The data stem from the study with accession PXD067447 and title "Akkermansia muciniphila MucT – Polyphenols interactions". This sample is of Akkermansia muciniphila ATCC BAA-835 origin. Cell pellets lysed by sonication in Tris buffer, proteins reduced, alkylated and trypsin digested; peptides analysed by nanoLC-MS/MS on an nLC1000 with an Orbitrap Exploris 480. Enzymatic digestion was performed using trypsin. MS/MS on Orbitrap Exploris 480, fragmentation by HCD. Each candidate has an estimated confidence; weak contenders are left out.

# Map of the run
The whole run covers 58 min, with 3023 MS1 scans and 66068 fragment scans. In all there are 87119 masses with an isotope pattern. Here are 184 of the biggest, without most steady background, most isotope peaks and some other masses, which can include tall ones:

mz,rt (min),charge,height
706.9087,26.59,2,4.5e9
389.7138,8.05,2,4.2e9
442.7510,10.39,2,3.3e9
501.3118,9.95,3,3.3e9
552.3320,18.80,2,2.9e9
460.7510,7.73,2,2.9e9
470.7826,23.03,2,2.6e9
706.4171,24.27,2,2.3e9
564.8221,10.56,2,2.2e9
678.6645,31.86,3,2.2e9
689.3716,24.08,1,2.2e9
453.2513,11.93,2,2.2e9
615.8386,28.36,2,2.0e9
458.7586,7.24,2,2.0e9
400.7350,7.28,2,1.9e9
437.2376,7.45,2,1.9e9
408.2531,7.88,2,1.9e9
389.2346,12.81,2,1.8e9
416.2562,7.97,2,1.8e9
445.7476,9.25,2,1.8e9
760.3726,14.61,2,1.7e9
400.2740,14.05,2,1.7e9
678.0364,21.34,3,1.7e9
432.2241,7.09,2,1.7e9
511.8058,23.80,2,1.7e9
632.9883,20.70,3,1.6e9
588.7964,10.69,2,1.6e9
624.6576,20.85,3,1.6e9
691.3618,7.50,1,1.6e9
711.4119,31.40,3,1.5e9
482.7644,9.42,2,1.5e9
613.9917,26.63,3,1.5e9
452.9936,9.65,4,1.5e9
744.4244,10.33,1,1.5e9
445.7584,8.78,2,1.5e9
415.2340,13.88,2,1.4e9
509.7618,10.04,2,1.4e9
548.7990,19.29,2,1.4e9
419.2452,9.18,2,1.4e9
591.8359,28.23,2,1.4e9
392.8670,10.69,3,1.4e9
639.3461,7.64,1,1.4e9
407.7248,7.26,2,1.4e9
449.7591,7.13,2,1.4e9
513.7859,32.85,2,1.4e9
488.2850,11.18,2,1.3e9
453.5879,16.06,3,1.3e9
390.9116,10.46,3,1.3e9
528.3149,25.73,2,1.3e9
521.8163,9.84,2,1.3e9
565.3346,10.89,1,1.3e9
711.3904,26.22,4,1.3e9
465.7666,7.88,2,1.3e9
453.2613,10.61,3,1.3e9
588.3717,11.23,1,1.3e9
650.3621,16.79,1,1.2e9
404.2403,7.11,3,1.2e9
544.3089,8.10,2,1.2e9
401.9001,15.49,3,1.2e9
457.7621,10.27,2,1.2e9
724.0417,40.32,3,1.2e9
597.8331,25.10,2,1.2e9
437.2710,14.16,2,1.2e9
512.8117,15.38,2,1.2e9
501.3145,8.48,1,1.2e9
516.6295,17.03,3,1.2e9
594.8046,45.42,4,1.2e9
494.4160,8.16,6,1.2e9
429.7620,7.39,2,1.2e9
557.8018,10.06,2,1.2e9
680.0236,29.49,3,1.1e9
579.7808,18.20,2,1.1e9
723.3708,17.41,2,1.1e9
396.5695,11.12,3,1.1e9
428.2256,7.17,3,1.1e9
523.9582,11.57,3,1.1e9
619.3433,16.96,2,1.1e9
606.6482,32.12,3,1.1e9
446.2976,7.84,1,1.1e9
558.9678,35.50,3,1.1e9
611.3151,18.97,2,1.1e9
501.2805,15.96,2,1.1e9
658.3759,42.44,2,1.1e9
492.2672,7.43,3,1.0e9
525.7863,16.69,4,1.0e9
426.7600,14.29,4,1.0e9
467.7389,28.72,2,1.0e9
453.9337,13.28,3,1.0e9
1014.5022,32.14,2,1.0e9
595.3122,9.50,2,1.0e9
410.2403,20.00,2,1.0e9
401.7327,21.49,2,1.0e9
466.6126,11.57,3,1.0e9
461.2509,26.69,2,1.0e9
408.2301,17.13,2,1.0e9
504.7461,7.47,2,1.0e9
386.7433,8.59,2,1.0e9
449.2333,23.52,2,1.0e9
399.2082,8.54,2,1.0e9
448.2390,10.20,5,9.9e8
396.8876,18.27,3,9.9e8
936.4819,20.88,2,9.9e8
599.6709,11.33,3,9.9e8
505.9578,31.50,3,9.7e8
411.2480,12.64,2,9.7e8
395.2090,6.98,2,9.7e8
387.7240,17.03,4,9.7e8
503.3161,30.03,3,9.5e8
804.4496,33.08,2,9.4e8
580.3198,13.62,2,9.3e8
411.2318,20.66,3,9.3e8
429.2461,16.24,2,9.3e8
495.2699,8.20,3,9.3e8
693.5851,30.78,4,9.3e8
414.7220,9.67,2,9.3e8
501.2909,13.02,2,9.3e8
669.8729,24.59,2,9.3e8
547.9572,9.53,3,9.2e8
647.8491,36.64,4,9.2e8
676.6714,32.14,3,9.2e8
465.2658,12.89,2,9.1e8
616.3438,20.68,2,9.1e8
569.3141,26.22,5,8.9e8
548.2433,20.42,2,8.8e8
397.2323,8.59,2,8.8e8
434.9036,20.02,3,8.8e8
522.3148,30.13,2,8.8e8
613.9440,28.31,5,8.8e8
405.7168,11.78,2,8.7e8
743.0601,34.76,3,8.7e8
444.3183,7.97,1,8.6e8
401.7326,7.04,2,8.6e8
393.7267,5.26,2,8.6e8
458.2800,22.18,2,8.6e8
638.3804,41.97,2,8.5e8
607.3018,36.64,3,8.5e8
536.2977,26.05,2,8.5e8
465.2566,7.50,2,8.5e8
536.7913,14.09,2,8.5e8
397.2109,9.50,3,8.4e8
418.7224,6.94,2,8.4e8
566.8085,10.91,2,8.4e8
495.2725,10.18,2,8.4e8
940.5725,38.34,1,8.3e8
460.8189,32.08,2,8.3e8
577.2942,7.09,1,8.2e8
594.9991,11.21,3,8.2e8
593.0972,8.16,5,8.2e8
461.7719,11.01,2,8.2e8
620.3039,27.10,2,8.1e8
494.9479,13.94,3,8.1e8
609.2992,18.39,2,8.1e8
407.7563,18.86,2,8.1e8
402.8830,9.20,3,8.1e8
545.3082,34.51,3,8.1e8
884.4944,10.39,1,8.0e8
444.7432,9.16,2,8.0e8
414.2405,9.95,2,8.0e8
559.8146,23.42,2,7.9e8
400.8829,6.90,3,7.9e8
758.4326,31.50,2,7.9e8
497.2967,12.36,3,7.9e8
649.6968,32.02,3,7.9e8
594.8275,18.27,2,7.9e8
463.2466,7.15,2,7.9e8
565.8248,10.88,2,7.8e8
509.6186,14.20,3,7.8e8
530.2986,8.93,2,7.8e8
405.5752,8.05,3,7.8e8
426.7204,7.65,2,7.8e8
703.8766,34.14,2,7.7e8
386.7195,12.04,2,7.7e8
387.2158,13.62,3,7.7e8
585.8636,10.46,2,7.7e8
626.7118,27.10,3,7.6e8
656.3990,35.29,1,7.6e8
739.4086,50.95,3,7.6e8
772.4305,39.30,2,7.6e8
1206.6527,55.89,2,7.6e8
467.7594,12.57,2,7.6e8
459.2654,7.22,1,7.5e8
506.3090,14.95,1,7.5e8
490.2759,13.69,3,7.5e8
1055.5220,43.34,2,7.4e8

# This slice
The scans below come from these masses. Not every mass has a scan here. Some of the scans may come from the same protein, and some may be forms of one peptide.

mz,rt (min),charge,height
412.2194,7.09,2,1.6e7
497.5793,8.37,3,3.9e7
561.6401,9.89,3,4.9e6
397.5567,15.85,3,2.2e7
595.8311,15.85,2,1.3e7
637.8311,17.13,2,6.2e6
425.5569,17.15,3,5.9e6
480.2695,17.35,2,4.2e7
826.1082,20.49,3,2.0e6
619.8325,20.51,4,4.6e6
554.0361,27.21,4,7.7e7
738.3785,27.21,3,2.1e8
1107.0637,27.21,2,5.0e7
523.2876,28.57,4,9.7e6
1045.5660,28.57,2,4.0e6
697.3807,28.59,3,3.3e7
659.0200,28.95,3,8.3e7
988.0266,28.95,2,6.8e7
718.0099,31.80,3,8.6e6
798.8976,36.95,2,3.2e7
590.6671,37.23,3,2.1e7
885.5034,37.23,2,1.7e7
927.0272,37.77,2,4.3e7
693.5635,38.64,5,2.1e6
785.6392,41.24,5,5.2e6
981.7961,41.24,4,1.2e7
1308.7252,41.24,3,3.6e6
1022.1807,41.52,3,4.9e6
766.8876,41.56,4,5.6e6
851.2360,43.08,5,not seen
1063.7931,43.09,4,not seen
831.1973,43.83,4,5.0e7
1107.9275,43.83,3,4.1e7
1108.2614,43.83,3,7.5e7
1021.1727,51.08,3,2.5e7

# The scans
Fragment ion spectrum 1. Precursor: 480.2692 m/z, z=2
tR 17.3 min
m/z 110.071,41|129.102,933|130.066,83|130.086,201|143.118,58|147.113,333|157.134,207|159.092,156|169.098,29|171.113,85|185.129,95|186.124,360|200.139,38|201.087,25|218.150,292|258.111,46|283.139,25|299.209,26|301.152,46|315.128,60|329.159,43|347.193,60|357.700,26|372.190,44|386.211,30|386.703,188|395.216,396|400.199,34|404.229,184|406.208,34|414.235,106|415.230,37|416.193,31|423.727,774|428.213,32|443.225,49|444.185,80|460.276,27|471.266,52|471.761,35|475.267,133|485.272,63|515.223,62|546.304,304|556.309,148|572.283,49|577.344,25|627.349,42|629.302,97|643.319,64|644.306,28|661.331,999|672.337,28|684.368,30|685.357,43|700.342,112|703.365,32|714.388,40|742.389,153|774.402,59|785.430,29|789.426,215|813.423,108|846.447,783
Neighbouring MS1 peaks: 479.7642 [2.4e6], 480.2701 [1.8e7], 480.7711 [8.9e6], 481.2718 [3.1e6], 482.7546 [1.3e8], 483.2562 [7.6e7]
Top hit: LGKDARSGR
Estimated confidence: 0.60
Next best: something else (0.40)
Peak assignments: a2 = 143.118, b2 = 171.113, internal-GK = 186.124, b3 = 299.209, y7-H2O++ = 386.211, y7-NH3++ = 386.703, y7++ = 395.216, b4 = 414.235, y8++ = 423.727, prec-H2O++ = 471.266, prec-NH3++ = 471.761, y4 = 475.267, b5 = 485.272, y5 = 546.304, y6-H2O = 643.319, y6-NH3 = 644.306, y6 = 661.331, b8 = 785.430, y7 = 789.426, y8 = 846.447

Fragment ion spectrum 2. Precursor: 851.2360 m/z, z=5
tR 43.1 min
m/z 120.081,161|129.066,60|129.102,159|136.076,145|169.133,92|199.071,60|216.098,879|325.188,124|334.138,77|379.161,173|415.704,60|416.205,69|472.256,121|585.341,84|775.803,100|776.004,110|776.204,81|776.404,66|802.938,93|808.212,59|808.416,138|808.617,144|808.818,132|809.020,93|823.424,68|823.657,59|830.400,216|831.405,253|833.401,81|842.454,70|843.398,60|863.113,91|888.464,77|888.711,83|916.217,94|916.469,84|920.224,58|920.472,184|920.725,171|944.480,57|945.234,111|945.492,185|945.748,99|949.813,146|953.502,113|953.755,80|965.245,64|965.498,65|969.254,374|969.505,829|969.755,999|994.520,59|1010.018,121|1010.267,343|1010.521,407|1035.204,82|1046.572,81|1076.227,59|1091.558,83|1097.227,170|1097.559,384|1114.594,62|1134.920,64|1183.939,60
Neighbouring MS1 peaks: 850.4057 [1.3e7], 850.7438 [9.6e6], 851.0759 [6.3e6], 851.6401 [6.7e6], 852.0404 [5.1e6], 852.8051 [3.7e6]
Top hit: TNYPVQFIWAGKPYPM(+15.99)DHGAIEIFNRLNDLTAKYPR
Estimated confidence: 0.90
Peak assignments: imm(F) = 120.081, imm(Y) = 136.076, b2-NH3 = 199.071, b2 = 216.098, internal-PVQ = 325.188, b3 = 379.161, internal-PVQF = 472.256, internal-PVQFI = 585.341, y34^5 = 808.212, y34^5 isotope = 808.416, y34^5 2nd isotope = 808.617, y34^5 3rd isotope = 808.818, y22+++ = 863.113, b8-H2O = 945.492, y24+++ = 949.813, y27+++ = 1035.204, b28+++ = 1097.227, b28+++ isotope = 1097.559, y19++ = 1114.594, y29+++ = 1134.920, y30+++ = 1183.939

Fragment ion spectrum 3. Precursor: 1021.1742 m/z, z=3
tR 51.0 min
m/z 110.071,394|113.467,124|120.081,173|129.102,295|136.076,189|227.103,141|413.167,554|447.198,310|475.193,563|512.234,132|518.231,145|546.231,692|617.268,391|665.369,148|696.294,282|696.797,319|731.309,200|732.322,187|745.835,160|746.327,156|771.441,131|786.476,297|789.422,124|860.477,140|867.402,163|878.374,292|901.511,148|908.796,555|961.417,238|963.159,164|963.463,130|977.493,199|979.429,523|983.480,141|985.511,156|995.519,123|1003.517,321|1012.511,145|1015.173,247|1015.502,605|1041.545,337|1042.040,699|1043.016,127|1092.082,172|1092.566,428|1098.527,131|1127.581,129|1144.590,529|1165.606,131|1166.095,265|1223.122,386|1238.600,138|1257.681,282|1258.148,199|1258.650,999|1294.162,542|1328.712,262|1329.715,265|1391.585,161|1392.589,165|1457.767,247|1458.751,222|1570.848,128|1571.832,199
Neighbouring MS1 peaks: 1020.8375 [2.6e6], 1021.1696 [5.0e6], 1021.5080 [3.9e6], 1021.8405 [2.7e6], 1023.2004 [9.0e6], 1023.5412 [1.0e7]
Top hit: no reliable match

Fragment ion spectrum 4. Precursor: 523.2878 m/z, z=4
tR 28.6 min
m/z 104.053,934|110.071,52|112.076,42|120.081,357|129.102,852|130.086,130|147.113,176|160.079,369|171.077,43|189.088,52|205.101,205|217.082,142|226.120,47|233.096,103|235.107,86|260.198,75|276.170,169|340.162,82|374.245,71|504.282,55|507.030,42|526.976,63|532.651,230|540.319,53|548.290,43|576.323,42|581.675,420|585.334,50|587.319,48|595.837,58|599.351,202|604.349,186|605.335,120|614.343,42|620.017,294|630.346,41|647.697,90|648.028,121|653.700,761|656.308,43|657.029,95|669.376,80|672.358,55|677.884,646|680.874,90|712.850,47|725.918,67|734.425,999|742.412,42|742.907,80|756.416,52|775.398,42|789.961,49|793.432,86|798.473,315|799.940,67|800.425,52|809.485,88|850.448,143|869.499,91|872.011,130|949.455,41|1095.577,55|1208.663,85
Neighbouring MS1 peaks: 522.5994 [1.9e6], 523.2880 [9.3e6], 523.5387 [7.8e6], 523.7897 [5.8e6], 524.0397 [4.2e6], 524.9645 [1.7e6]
Top hit: MTDFKLFQNRPLPQNIK
Estimated confidence: 0.99
Peak assignments: imm(M) = 104.053, imm(F) = 120.081, y1-H2O = 129.102, y1-NH3 = 130.086, y1 = 147.113, internal-TD-CO = 189.088, a2 = 205.101, internal-TD = 217.082, internal-PQ = 226.120, b2 = 233.096, y2 = 260.198, internal-FK = 276.170, internal-PQN = 340.162, y3 = 374.245, internal-DFKL = 504.282, y13+++ = 532.651, y9++ = 540.319, y14+++ = 581.675, y10-NH3++ = 595.837, y5 = 599.351, y10++ = 604.349, y15+++ = 620.017, y16+++ = 653.700, y11-NH3++ = 669.376, y11++ = 677.884, y12-NH3++ = 725.918, y12++ = 734.425, y13-NH3++ = 789.961, y13++ = 798.473, y7 = 809.485, y14++ = 872.011

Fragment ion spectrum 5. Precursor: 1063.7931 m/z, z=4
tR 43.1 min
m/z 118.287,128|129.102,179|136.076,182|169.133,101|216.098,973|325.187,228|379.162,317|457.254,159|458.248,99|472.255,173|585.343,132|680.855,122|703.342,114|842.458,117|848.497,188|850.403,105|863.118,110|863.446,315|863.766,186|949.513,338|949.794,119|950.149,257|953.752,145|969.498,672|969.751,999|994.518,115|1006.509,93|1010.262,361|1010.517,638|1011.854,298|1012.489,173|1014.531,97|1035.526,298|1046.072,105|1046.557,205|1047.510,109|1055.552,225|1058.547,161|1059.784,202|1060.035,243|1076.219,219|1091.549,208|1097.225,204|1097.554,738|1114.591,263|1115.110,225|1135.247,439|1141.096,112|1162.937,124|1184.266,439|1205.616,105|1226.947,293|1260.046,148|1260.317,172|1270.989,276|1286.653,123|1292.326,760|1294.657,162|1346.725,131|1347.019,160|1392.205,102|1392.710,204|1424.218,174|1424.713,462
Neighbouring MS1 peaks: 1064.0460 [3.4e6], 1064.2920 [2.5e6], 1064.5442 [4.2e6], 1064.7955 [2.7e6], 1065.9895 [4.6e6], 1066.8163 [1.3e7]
Same neutral mass as scan 2, in a different charge state and at about the same time. Recurring here: that scan's b2, b3, b28+++, y19++ and y22+++.
Top hit: TNYPVQFIWAGKPYPM(+15.99)DHGAIEIFNRLNDLTAKYPR
Estimated confidence: 0.90
Peak assignments: imm(Y) = 136.076, b2 = 216.098, b3 = 379.162, b6 = 703.342, y7 = 848.497, b7 = 850.403, y22+++ = 863.118, y22+++ isotope = 863.446, y18++ = 1046.072, b28+++ = 1097.225, b28+++ isotope = 1097.554, y19++ = 1114.591, y24++ = 1424.218, y24++ isotope = 1424.713

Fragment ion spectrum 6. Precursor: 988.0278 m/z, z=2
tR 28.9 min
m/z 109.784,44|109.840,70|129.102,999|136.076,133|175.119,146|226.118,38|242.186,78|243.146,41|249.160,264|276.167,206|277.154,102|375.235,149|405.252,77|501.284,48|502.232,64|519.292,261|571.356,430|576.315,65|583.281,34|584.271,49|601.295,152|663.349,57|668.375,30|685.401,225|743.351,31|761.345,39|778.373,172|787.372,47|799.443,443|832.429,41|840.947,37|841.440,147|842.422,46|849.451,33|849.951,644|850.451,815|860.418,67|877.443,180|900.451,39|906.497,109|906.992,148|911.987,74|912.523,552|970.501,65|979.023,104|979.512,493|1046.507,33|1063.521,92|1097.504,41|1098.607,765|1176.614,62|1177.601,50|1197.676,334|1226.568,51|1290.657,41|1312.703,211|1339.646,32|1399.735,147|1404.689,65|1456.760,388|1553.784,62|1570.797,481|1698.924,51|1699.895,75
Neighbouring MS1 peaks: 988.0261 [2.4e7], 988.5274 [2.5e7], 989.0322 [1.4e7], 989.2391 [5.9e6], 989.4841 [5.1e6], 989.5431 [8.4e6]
Top hit: YLKNGSDVWLNNPVVTR
Estimated confidence: 0.99
Peak assignments: imm(Y) = 136.076, y1 = 175.119, internal-LK = 242.186, internal-KN = 243.146, a2 = 249.160, y2 = 276.167, b2 = 277.154, y3 = 375.235, b3 = 405.252, b4-H2O = 501.284, b4 = 519.292, y5 = 571.356, b5 = 576.315, b6 = 663.349, y6-NH3 = 668.375, y6 = 685.401, b7-NH3 = 761.345, b7 = 778.373, y7 = 799.443, y15-H2O++ = 840.947, b15-H2O++ = 841.440, a8 = 849.451, y15++ = 849.951, b15++ = 850.451, b8-NH3 = 860.418, b8 = 877.443, y16++ = 906.497, y16++ isotope = 906.992, y8 = 912.523, prec-H2O++ = 979.023, prec-NH3++ = 979.512, b9-NH3 = 1046.507, b9 = 1063.521, y9 = 1098.607, b10 = 1176.614, y10 = 1197.676, b11 = 1290.657, y11 = 1312.703, y12 = 1399.735, b12 = 1404.689, y13 = 1456.760, y14-NH3 = 1553.784, y14 = 1570.797, b15 = 1699.895

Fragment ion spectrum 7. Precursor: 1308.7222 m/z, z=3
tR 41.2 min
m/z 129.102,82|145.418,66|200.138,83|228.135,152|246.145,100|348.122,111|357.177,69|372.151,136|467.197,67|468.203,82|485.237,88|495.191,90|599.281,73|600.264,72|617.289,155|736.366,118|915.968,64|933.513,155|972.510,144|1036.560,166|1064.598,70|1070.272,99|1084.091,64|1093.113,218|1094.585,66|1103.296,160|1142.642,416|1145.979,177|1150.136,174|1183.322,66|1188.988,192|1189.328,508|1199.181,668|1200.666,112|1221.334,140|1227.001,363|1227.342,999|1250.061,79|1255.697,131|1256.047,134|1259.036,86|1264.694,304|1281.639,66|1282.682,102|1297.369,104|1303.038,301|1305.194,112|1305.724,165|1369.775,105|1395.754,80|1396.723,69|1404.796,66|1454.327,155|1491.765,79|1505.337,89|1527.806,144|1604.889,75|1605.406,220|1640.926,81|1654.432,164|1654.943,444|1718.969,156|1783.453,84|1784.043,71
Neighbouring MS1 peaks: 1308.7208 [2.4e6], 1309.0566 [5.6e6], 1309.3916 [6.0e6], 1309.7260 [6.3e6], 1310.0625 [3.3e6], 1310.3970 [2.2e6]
Top hit: MTDFKLFQNRPLPQNIKLVLPDKAVTSLVQENIN
Estimated confidence: 0.99
Peak assignments: y2-H2O = 228.135, y2 = 246.145, b3 = 348.122, internal-VQE = 357.177, internal-QEN = 372.151, a4 = 467.197, internal-QENI = 485.237, b4 = 495.191, y5-H2O = 599.281, y5-NH3 = 600.264, y5 = 617.289, b6 = 736.366, b15++ = 915.968, b16++ = 972.510, b17++ = 1036.560, b18-H2O++ = 1084.091, b18++ = 1093.113, b19++ = 1142.642, b20++ = 1199.181, b10 = 1281.639, prec-NH3+++ = 1303.038, b24++ = 1404.796, b25++ = 1454.327, b12 = 1491.765, y14 = 1527.806, b28++ = 1604.889, b29++ = 1654.432, b29++ isotope = 1654.943

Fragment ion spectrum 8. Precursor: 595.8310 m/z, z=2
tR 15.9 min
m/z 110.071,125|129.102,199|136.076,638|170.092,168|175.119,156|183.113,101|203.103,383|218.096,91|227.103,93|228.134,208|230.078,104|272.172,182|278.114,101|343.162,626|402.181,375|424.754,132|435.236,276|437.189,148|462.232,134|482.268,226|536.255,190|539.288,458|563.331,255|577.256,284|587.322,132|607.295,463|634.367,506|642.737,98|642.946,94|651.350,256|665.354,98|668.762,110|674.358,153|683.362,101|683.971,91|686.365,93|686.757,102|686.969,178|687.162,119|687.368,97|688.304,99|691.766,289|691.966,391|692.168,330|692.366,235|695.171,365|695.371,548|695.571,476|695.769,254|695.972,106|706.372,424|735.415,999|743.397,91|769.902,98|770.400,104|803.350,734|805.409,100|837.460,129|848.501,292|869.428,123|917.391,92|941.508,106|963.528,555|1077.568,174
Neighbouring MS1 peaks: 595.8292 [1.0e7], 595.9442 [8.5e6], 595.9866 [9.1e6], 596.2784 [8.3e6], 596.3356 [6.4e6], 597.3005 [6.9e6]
Top hit: LNDLTAKYPR
Estimated confidence: 0.99
Peak assignments: imm(Y) = 136.076, y1 = 175.119, b2 = 228.134, y2 = 272.172, b3 = 343.162, y7++ = 424.754, y3 = 435.236, y8++ = 482.268, y9++ = 539.288, y4 = 563.331, prec-NH3++ = 587.322, y5 = 634.367, y6 = 735.415, y7 = 848.501, y8 = 963.528, y9 = 1077.568
Another precursor seems to contribute: NGGHAVAVYNPEDETGR, charge 3, m/z 595.94; its peaks: b5 = 437.189, y4 = 462.232, b6 = 536.255, y5 = 577.256, b7 = 607.295, y7 = 803.350, b9 = 869.428, y8 = 917.391

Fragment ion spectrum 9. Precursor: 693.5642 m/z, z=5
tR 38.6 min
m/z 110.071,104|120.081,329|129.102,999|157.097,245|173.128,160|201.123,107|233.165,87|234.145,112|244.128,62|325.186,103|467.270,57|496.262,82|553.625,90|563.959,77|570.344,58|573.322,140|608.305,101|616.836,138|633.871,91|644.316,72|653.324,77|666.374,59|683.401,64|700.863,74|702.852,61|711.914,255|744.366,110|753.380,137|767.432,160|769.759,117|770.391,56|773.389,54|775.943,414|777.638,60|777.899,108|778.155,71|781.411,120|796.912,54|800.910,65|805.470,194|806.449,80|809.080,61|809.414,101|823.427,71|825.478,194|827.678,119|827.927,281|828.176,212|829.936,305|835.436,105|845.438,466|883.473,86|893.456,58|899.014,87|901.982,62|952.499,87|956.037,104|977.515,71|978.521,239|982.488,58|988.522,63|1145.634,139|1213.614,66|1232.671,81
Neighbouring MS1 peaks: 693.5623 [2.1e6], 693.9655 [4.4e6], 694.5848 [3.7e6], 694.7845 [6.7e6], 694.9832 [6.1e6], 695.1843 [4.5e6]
Top hit: no peptide assigned

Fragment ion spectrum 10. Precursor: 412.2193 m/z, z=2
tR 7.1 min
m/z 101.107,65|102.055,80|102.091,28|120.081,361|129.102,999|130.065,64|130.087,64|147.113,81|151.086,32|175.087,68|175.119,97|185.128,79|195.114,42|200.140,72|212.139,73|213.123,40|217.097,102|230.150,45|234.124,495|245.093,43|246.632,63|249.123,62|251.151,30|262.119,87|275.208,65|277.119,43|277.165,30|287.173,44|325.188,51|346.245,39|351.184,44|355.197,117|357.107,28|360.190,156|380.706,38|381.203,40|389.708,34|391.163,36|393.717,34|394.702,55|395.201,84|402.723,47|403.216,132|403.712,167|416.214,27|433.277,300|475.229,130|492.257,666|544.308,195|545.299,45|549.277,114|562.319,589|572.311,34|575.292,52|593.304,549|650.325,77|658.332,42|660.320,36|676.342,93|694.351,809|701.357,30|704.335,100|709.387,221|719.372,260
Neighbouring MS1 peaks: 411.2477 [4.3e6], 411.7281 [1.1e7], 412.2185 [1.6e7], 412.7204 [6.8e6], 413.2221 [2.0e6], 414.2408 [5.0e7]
Top hit: NFESAKK
Estimated confidence: 0.99
Peak assignments: imm(K) = 101.107, imm(E) = 102.055, imm(F) = 120.081, y1-H2O = 129.102, y1-NH3 = 130.087, y1 = 147.113, a2 = 234.124, b2-NH3 = 245.093, b2 = 262.119, y2 = 275.208, internal-SAK = 287.173, y3 = 346.245, y6++ = 355.197, b3 = 391.163, prec-H2O++ = 403.216, internal-ESAK = 416.214, y4 = 433.277, y5-H2O = 544.308, y5-NH3 = 545.299, y5 = 562.319, y6 = 709.387

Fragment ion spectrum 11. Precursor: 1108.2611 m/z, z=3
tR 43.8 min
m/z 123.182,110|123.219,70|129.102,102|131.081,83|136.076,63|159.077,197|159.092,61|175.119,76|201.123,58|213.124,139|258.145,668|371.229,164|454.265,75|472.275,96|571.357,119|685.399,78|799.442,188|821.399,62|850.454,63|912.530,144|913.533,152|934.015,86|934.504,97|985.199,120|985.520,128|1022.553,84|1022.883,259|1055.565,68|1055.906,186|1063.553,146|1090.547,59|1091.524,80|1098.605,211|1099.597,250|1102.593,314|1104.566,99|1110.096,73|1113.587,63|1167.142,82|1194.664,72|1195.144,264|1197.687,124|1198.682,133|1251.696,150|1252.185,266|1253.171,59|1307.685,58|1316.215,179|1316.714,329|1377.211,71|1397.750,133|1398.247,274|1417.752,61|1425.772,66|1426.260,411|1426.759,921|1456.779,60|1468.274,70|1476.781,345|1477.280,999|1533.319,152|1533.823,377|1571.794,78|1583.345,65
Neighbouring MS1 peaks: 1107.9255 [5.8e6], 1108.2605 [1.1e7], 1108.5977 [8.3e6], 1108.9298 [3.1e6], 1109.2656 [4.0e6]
Relative to scan 6, the neutral mass is about 1347.72 Da heavier. Shared peaks include scan 6's y1, y5, y6, y7, y8, y9, y10 and y13.
Top hit: SAVLTGYELGLSRYLKN(+0.98)GSDVWLNNPVVTR
Estimated confidence: 0.99
Peak assignments: a2 = 131.081, imm(Y) = 136.076, b2 = 159.077, imm(W) = 159.092, y1 = 175.119, internal-LS = 201.123, b3 = 258.145, b4 = 371.229, b5-H2O = 454.265, b5 = 472.275, y5 = 571.357, y6 = 685.399, y7 = 799.442, b8 = 821.399, y15++ = 850.454, y8 = 912.530, y8 isotope = 913.533, b17++ = 934.015, b9 = 934.504, y27+++ = 1022.553, y27+++ isotope = 1022.883, y28+++ = 1055.565, y28+++ isotope = 1055.906, b20++ = 1063.553, y9 = 1098.605, prec-NH3+++ = 1102.593, b21-NH3++ = 1104.566, y19++ = 1110.096, y21++ = 1195.144, y10 = 1197.687, y10 isotope = 1198.682, y22++ = 1251.696, y23-NH3++ = 1307.685, y23++ = 1316.215, y23++ isotope = 1316.714, y24++ = 1397.750, y24++ isotope = 1398.247, y25-NH3++ = 1417.752, y25++ = 1426.260, y25++ isotope = 1426.759, y13 = 1456.779, y26-NH3++ = 1468.274, y26++ = 1476.781, y26++ isotope = 1477.280, y27++ = 1533.319, y27++ isotope = 1533.823, y14 = 1571.794

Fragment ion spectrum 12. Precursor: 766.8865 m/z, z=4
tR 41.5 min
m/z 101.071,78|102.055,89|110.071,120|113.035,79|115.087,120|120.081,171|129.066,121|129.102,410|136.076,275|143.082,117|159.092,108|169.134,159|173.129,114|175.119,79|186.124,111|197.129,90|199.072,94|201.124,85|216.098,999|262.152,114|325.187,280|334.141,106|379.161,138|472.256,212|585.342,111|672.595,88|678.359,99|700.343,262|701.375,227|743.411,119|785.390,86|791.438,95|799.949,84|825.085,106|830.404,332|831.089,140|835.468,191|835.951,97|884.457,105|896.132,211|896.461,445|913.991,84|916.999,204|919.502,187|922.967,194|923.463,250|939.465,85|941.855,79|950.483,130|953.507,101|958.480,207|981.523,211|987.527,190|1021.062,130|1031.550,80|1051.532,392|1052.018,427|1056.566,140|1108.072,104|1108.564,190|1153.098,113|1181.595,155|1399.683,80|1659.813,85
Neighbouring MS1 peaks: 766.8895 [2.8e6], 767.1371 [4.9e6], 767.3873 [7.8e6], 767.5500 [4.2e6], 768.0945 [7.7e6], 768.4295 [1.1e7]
Relative to scan 5, this peptide measures about 1187.63 Da lighter. The peaks in common include that scan's b2 and b3. Moved by the same mass, divided by the ion's charge: scan 5's y24++ to 830.404 (y14++ here).
Top hit: TNYPVQFIWAGKPYPMDHGAIEIFNR
Estimated confidence: 0.99
Peak assignments: imm(Q) = 101.071, imm(E) = 102.055, imm(H) = 110.071, imm(F) = 120.081, internal-AG = 129.066, imm(Y) = 136.076, imm(W) = 159.092, internal-PV-CO = 169.134, y1 = 175.119, internal-GK = 186.124, internal-PV = 197.129, b2-NH3 = 199.072, b2 = 216.098, internal-PVQ = 325.187, b3 = 379.161, internal-PVQF = 472.256, internal-PVQFI = 585.342, y5 = 678.359, y12++ = 700.343, y6 = 791.438, y14++ = 830.404, y23+++ = 896.132, y23+++ isotope = 896.461, y8 = 919.502, y16++ = 922.967, y16++ isotope = 923.463, y24+++ = 950.483, y17++ = 958.480, y18++ = 1051.532, y9 = 1056.566, y19++ = 1108.072, y20++ = 1181.595, y12 = 1399.683, y14 = 1659.813

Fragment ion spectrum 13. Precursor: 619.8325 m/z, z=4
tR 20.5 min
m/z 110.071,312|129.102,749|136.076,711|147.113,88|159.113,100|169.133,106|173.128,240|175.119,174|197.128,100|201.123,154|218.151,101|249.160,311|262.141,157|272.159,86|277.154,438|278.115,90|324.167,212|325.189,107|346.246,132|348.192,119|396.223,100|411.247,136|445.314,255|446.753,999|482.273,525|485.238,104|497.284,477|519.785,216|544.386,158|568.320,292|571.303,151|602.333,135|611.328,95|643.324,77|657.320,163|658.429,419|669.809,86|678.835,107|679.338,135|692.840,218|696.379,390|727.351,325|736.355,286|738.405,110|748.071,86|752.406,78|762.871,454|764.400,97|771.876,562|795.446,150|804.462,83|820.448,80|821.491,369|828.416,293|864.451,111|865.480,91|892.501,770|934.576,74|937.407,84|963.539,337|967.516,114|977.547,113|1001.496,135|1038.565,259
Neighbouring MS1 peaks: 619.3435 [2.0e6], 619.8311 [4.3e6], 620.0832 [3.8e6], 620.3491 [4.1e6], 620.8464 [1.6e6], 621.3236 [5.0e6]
Top hit: SVHINQQGHPSQASALYNVVKAK
Estimated confidence: 0.99
Peak assignments: imm(H) = 110.071, y1-H2O = 129.102, imm(Y) = 136.076, y1 = 147.113, a2 = 159.113, y2-NH3 = 201.123, y2 = 218.151, internal-SAL = 272.159, b3 = 324.167, y3 = 346.246, internal-ALY = 348.192, y7++ = 411.247, y4 = 445.314, y5 = 544.386, b12++ = 657.320, y6 = 658.429, b13++ = 692.840, b14-H2O++ = 727.351, b14++ = 736.355, b15-H2O++ = 762.871, b15++ = 771.876, y7-NH3 = 804.462, y7 = 821.491, b16++ = 828.416, y8 = 934.576, b9 = 1001.496

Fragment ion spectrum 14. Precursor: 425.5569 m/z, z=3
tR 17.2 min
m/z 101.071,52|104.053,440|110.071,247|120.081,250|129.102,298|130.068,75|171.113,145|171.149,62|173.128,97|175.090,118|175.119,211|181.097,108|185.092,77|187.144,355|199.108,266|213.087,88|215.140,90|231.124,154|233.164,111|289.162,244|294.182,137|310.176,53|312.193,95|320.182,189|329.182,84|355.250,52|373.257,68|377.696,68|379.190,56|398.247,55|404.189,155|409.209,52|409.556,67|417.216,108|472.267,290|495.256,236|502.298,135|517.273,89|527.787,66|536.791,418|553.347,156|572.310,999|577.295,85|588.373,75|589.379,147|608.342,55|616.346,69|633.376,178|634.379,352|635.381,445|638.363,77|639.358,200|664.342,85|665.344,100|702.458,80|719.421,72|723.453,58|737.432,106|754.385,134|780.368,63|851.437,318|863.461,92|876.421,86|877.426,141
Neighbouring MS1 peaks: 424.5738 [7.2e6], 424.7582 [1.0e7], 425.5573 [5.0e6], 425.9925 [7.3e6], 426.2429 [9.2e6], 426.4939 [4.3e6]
Top hit: MAEARDELLAR
Estimated confidence: 0.90
Peak assignments: imm(M) = 104.053, a2 = 175.090, y1 = 175.119, y8++ = 472.267, y9-H2O++ = 527.787, y9++ = 536.791, y10++ = 572.310
Another precursor seems to contribute: VVRPTPSIPDHEVVR, charge 4, m/z 425.99; its peaks: y3 = 373.257, y4 = 502.298, b5 = 553.347, y5 = 639.358, b7 = 737.432, y6 = 754.385, y7 = 851.437

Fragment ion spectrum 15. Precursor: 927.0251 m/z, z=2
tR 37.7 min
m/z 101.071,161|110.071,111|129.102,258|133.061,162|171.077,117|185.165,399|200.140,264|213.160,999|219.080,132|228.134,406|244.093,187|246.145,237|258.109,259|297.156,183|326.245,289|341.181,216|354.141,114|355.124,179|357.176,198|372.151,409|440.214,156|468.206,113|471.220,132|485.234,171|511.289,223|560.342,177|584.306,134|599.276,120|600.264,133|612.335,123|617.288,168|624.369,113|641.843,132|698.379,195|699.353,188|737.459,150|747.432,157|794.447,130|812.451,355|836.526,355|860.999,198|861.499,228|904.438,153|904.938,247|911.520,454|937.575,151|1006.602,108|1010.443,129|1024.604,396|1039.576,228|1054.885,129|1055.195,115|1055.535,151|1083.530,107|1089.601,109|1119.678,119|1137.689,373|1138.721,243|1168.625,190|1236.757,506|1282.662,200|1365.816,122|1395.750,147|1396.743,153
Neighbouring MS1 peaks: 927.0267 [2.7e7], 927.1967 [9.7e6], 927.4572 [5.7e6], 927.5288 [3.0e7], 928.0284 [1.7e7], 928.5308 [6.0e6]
Top hit: LVLPDKAVTSLVQENIN
Estimated confidence: 0.99
Peak assignments: imm(Q) = 101.071, y1 = 133.061, a2 = 185.165, b2 = 213.160, y2-H2O = 228.134, y2 = 246.145, b3 = 326.245, internal-PDK = 341.181, internal-QEN-H2O = 354.141, internal-VQE = 357.176, internal-QEN = 372.151, y4-H2O = 471.220, internal-QENI = 485.234, internal-PDKAV = 511.289, b11-H2O++ = 560.342, y5-H2O = 599.276, y5-NH3 = 600.264, internal-PDKAVT = 612.335, y5 = 617.288, b7 = 737.459, b14++ = 747.432, b8 = 836.526, b16++ = 860.999, b16++ isotope = 861.499, b9 = 937.575, b10-H2O = 1006.602, b10 = 1024.604, b11-H2O = 1119.678, b11 = 1137.689, b12 = 1236.757

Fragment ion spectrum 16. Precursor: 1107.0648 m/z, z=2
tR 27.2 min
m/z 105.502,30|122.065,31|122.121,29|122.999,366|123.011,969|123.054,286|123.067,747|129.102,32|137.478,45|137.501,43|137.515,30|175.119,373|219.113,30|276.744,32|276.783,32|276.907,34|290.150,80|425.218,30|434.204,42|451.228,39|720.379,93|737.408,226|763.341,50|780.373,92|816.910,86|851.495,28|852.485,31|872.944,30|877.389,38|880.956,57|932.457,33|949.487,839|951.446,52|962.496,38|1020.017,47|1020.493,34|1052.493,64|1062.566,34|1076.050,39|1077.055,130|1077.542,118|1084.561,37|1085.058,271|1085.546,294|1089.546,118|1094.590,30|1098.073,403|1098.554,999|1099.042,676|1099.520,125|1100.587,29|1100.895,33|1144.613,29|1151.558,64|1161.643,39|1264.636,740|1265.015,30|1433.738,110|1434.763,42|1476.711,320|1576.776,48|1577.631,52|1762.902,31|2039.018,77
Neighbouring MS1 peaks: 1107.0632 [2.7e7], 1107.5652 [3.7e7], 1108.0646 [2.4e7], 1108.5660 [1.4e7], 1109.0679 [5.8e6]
Top hit: FAAYKRPDLVTGNPTMFER
Estimated confidence: 0.99
Peak assignments: y1 = 175.119, b2 = 219.113, b3 = 290.150, y3-NH3 = 434.204, y3 = 451.228, b6-NH3 = 720.379, b6 = 737.408, y6-NH3 = 763.341, y6 = 780.373, y14++ = 816.910, b16-H2O++ = 872.944, y7-NH3 = 877.389, y15++ = 880.956, b8-NH3 = 932.457, b8 = 949.487, y8 = 951.446, y16++ = 962.496, b18++ = 1020.017, y9 = 1052.493, b9 = 1062.566, prec-H2O++ = 1098.073, prec-NH3++ = 1098.554, b10-NH3 = 1144.613, y10 = 1151.558, b10 = 1161.643, y11 = 1264.636, b13 = 1433.738, y13 = 1476.711, b16 = 1762.902, b18 = 2039.018

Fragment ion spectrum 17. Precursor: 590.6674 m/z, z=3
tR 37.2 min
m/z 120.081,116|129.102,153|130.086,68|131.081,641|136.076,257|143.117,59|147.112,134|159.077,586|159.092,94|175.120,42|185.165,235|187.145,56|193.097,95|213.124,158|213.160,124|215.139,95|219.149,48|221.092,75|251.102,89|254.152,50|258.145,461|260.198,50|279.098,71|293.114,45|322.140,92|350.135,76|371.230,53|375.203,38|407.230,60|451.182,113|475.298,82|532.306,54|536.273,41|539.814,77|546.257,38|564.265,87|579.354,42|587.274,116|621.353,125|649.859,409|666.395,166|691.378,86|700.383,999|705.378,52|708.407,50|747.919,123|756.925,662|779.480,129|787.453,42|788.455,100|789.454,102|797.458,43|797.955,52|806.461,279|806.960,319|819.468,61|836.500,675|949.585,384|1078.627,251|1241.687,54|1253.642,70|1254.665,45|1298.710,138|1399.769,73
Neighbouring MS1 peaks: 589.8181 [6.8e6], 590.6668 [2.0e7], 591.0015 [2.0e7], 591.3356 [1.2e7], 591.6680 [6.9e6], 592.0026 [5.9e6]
Against scan 11, the neutral mass is about 1552.78 Da lighter. The peaks in common include that scan's b2, b3 and b4. Moved by the same mass, divided by the ion's charge: that scan's y22++ to 475.298 (y8++ here), y23++ to 539.814 (y9++ here), y24++ to 621.353 (y10++ here), y25++ to 649.859 (y11++ here), y26++ to 700.383 (y12++ here).
Top hit: SAVLTGYELGLSRYLK
Estimated confidence: 0.99
Peak assignments: y1-H2O = 129.102, y1-NH3 = 130.086, a2 = 131.081, imm(Y) = 136.076, y1 = 147.112, b2 = 159.077, internal-VL-CO = 185.165, internal-LT-CO = 187.145, internal-GY-CO = 193.097, internal-VL = 213.160, internal-LT = 215.139, internal-GY = 221.092, b3 = 258.145, y2 = 260.198, internal-YE = 293.114, internal-TGY = 322.140, internal-GYE = 350.135, b4 = 371.230, internal-TGYE = 451.182, y8++ = 475.298, y9++ = 539.814, y10++ = 621.353, y11++ = 649.859, y5 = 666.395, y12-H2O++ = 691.378, y12++ = 700.383, y13-H2O++ = 747.919, y13++ = 756.925, y6 = 779.480, y14-H2O++ = 797.458, y14-NH3++ = 797.955, y14++ = 806.461, y14++ isotope = 806.960, y7-NH3 = 819.468, y7 = 836.500, y8 = 949.585, y9 = 1078.627, y10 = 1241.687, y11 = 1298.710, y12 = 1399.769

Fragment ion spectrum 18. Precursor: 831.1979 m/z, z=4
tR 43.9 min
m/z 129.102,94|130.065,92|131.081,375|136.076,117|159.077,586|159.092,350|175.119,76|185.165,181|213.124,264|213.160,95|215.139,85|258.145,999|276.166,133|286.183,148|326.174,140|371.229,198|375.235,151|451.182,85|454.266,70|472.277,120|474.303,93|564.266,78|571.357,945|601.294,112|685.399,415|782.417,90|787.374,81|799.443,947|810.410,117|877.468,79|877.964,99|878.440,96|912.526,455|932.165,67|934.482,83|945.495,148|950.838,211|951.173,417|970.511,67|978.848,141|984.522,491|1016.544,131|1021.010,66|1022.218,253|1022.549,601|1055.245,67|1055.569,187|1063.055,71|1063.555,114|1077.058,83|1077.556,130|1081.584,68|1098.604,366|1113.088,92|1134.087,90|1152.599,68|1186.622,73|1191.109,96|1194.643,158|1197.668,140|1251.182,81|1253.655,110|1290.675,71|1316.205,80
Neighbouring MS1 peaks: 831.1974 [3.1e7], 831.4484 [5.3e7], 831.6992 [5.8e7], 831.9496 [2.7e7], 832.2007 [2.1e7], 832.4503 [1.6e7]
Relative to scan 11, this peptide measures about 1.00 Da lighter. Recurring here: that scan's b5, y1, y5, y6, y7, y8, y9 and y10. Moved by the same mass, divided by the ion's charge: that scan's b20++ to 1063.055, y21++ to 1194.643, y22++ to 1251.182, y27+++ to 1022.218, y28+++ to 1055.245.
Top hit: SAVLTGYELGLSRYLKNGSDVWLNNPVVTR
Estimated confidence: 0.99
Peak assignments: a2 = 131.081, imm(Y) = 136.076, b2 = 159.077, imm(W) = 159.092, y1 = 175.119, internal-VL-CO = 185.165, internal-VL = 213.160, internal-LT = 215.139, b3 = 258.145, y2 = 276.166, y5++ = 286.183, b4 = 371.229, y3 = 375.235, internal-TGYE = 451.182, b5-H2O = 454.266, b5 = 472.277, y4 = 474.303, y5 = 571.357, y6 = 685.399, y7-NH3 = 782.417, y7 = 799.443, y23+++ = 877.468, y8 = 912.526, b9 = 934.482, y25+++ = 950.838, y25+++ isotope = 951.173, y26+++ = 984.522, y27+++ = 1022.218, y27+++ isotope = 1022.549, y28+++ = 1055.245, b20++ = 1063.055, b20++ isotope = 1063.555, y9-NH3 = 1081.584, y9 = 1098.604, y21++ = 1194.643, y10 = 1197.668, y22++ = 1251.182, b23-NH3++ = 1253.655

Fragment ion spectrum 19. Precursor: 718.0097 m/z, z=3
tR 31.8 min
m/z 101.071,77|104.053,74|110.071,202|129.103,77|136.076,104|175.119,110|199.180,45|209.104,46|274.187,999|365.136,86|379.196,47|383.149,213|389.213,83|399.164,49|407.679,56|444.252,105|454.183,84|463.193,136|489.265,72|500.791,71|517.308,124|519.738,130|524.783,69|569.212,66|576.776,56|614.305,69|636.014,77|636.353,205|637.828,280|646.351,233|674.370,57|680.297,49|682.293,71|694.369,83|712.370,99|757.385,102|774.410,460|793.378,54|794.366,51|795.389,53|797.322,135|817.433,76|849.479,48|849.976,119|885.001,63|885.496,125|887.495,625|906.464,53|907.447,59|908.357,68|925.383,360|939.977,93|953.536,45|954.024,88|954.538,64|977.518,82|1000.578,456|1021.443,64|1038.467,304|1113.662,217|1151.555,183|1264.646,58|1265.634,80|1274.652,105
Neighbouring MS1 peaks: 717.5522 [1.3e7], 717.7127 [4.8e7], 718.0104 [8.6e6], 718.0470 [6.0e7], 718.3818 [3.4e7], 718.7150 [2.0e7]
Top hit: DGENCFVIPEAPAHLSPEAR
Estimated confidence: 0.70
Next best: something else (0.30)
Peak assignments: imm(H) = 110.071, y1 = 175.119, y9++ = 489.265, y10++ = 524.783, y12++ = 637.828, y13++ = 694.369, y15++ = 817.433, y9 = 977.518, y12 = 1274.652

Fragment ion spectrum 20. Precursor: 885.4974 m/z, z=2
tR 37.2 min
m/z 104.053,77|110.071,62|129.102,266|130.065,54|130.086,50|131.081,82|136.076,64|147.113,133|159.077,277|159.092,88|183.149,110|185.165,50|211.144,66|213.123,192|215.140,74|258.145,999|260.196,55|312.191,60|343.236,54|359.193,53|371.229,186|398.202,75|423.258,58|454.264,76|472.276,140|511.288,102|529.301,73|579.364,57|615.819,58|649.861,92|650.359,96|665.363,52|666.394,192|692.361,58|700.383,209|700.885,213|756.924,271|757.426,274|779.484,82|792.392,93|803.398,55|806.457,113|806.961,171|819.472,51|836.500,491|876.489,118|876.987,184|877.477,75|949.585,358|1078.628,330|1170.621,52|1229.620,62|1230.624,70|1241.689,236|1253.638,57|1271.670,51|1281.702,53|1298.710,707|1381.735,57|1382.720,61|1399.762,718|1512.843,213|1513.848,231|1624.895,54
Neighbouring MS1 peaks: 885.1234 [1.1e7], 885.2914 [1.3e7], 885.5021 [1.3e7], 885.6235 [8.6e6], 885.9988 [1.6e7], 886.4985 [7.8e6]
The same neutral mass as scan 17, at another charge and at about the same time. The peaks in common include scan 17's y9, y10, y11, y11++, y12, y12++, y13++ and y14++.
Top hit: SAVLTGYELGLSRYLK
Estimated confidence: 0.99
Peak assignments: y1-H2O = 129.102, y1-NH3 = 130.086, a2 = 131.081, imm(Y) = 136.076, y1 = 147.113, b2 = 159.077, internal-LT = 215.140, b3 = 258.145, y2 = 260.196, a4 = 343.236, b4 = 371.229, y3 = 423.258, b5-H2O = 454.264, b5 = 472.276, b6-H2O = 511.288, b6 = 529.301, y4 = 579.364, y11++ = 649.861, y11++ isotope = 650.359, b13-H2O++ = 665.363, y5 = 666.394, b7 = 692.361, y12++ = 700.383, y12++ isotope = 700.885, y13++ = 756.924, y13++ isotope = 757.426, y6 = 779.484, b8-H2O = 803.398, y14++ = 806.457, y14++ isotope = 806.961, y7-NH3 = 819.472, y7 = 836.500, prec-H2O++ = 876.489, prec-NH3++ = 876.987, y8 = 949.585, y9 = 1078.628, y10 = 1241.689, y11 = 1298.710, y12 = 1399.762, y13 = 1512.843, y13 isotope = 1513.848

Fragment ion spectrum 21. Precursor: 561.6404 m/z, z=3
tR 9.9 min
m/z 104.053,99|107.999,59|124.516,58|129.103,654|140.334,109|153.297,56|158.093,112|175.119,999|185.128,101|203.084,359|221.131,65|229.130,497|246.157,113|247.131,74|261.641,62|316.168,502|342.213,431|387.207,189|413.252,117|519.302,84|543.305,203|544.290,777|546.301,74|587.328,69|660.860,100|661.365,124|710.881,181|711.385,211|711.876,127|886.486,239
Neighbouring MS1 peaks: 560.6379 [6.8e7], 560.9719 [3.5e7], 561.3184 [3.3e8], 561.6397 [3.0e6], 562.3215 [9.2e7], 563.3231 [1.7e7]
Top hit: no reliable match

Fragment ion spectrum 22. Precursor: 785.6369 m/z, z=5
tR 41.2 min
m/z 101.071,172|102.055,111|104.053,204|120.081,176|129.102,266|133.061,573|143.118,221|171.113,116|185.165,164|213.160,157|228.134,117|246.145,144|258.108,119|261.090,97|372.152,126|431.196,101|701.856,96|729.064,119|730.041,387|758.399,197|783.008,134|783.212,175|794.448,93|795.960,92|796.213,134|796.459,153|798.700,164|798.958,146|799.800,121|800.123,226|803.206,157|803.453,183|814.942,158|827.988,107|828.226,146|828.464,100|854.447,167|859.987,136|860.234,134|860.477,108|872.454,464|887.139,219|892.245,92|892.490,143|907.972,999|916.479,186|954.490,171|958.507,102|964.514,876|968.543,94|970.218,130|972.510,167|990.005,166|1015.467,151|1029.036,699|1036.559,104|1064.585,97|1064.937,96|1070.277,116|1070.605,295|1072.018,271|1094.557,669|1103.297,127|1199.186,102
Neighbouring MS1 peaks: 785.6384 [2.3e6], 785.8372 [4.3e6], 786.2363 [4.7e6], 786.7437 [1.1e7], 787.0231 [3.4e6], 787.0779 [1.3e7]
Same neutral mass as scan 7, at another charge and at about the same time. Shared peaks include scan 7's b16++, b17++, b20++ and y2.
Top hit: MTDFKLFQNRPLPQNIKLVLPDKAVTSLVQENIN
Estimated confidence: 0.90
Peak assignments: imm(Q) = 101.071, imm(E) = 102.055, imm(M) = 104.053, imm(F) = 120.081, y1 = 133.061, y2-H2O = 228.134, y2 = 246.145, b18+++ = 729.064, b20+++ = 799.800, y8 = 916.479, b16++ = 972.510, b17++ = 1036.559, b28+++ = 1070.277, b28+++ isotope = 1070.605, b29+++ = 1103.297, b20++ = 1199.186

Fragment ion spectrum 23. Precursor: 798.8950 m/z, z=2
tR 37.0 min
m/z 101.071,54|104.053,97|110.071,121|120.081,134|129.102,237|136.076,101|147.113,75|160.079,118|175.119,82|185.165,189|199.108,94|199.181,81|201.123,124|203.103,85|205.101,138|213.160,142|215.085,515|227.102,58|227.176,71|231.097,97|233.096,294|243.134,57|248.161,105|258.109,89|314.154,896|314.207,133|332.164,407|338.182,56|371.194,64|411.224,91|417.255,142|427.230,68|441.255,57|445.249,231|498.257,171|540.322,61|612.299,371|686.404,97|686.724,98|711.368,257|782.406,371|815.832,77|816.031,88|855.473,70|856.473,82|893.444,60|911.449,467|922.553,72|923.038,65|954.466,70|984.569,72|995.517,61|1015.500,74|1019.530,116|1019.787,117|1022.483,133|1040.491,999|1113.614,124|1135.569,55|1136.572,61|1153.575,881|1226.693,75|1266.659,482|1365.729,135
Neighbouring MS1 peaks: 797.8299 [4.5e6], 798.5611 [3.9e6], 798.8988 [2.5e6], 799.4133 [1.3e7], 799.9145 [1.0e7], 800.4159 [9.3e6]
Top hit: no peptide assigned
Several fragments fit a peptide of similar m/z: MTVLLEEAVNSYTK, charge 2, m/z 799.42; its peaks: y1 = 147.113, b2 = 233.096, y2 = 248.161, b3 = 332.164, y3 = 411.224, b4 = 445.249, y4 = 498.257, y5 = 612.299, y6 = 711.368, y7 = 782.406, y8 = 911.449, y9 = 1040.491, y10 = 1153.575, y11 = 1266.659, y12 = 1365.729

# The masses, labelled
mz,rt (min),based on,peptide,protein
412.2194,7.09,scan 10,NFESAKK,DUF3472 domain-containing protein (B2ULN6)
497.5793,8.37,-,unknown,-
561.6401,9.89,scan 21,unknown,-
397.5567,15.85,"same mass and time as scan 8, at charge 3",LNDLTAKYPR,Alpha-glucan phosphorylase (B2UMC9)
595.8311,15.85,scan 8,LNDLTAKYPR,Alpha-glucan phosphorylase (B2UMC9)
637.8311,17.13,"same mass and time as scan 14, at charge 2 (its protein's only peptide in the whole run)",MAEARDELLAR,"Transporter, hydrophobe/amphiphile efflux-1 (HAE1) family (B2UQI8) (rests on one peptide)"
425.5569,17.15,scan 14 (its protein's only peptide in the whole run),MAEARDELLAR,"Transporter, hydrophobe/amphiphile efflux-1 (HAE1) family (B2UQI8) (rests on one peptide)"
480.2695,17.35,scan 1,LGKDARSGR (uncertain),"DUF3472 domain-containing protein (B2ULN6), if the peptide is right"
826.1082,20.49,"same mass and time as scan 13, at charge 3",SVHINQQGHPSQASALYNVVKAK,DUF3472 domain-containing protein (B2ULN6)
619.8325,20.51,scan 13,SVHINQQGHPSQASALYNVVKAK,DUF3472 domain-containing protein (B2ULN6)
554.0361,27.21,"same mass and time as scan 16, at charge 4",FAAYKRPDLVTGNPTMFER,Alpha-glucan phosphorylase (B2UMC9)
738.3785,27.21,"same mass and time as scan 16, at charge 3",FAAYKRPDLVTGNPTMFER,Alpha-glucan phosphorylase (B2UMC9)
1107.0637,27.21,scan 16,FAAYKRPDLVTGNPTMFER,Alpha-glucan phosphorylase (B2UMC9)
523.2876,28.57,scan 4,MTDFKLFQNRPLPQNIK,DUF3472 domain-containing protein (B2ULN6)
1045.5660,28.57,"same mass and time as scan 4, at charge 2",MTDFKLFQNRPLPQNIK,DUF3472 domain-containing protein (B2ULN6)
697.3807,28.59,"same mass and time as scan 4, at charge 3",MTDFKLFQNRPLPQNIK,DUF3472 domain-containing protein (B2ULN6)
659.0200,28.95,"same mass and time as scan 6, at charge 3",YLKNGSDVWLNNPVVTR,Alpha-glucan phosphorylase (B2UMC9)
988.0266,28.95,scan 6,YLKNGSDVWLNNPVVTR,Alpha-glucan phosphorylase (B2UMC9)
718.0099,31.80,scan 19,DGENCFVIPEAPAHLSPEAR (uncertain),"Alpha-glucan phosphorylase (B2UMC9), if the peptide is right"
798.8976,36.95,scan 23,unknown,-
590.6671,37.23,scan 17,SAVLTGYELGLSRYLK,Alpha-glucan phosphorylase (B2UMC9)
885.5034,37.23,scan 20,SAVLTGYELGLSRYLK,Alpha-glucan phosphorylase (B2UMC9)
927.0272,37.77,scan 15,LVLPDKAVTSLVQENIN,DUF3472 domain-containing protein (B2ULN6)
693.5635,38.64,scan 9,unknown,-
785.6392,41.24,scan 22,MTDFKLFQNRPLPQNIKLVLPDKAVTSLVQENIN,DUF3472 domain-containing protein (B2ULN6)
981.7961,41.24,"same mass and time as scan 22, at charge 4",MTDFKLFQNRPLPQNIKLVLPDKAVTSLVQENIN,DUF3472 domain-containing protein (B2ULN6)
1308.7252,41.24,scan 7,MTDFKLFQNRPLPQNIKLVLPDKAVTSLVQENIN,DUF3472 domain-containing protein (B2ULN6)
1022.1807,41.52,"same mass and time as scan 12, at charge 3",TNYPVQFIWAGKPYPMDHGAIEIFNR,Alpha-glucan phosphorylase (B2UMC9)
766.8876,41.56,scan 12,TNYPVQFIWAGKPYPMDHGAIEIFNR,Alpha-glucan phosphorylase (B2UMC9)
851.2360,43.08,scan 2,TNYPVQFIWAGKPYPM(+15.99)DHGAIEIFNRLNDLTAKYPR,Alpha-glucan phosphorylase (B2UMC9)
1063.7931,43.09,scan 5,TNYPVQFIWAGKPYPM(+15.99)DHGAIEIFNRLNDLTAKYPR,Alpha-glucan phosphorylase (B2UMC9)
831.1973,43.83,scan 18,SAVLTGYELGLSRYLKNGSDVWLNNPVVTR,Alpha-glucan phosphorylase (B2UMC9)
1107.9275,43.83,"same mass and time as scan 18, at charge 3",SAVLTGYELGLSRYLKNGSDVWLNNPVVTR,Alpha-glucan phosphorylase (B2UMC9)
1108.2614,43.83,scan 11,SAVLTGYELGLSRYLKN(+0.98)GSDVWLNNPVVTR,Alpha-glucan phosphorylase (B2UMC9)
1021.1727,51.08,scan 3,unknown,-

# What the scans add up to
- Scans 2, 5, 6, 8, 11, 12, 16, 17, 18 and 20: 7 peptides of Alpha-glucan phosphorylase (Amuc_0235, B2UMC9). These scans cover residues 358-376 and 381-446 of its 554 residues. Scan 19 may belong here too.
- Scans 4, 7, 10, 13, 15 and 22: 5 peptides of DUF3472 domain-containing protein (Amuc_1603, B2ULN6). These scans cover residues 35-57, 200-206 and 261-294 of its 294 residues. Scan 1 may belong here too.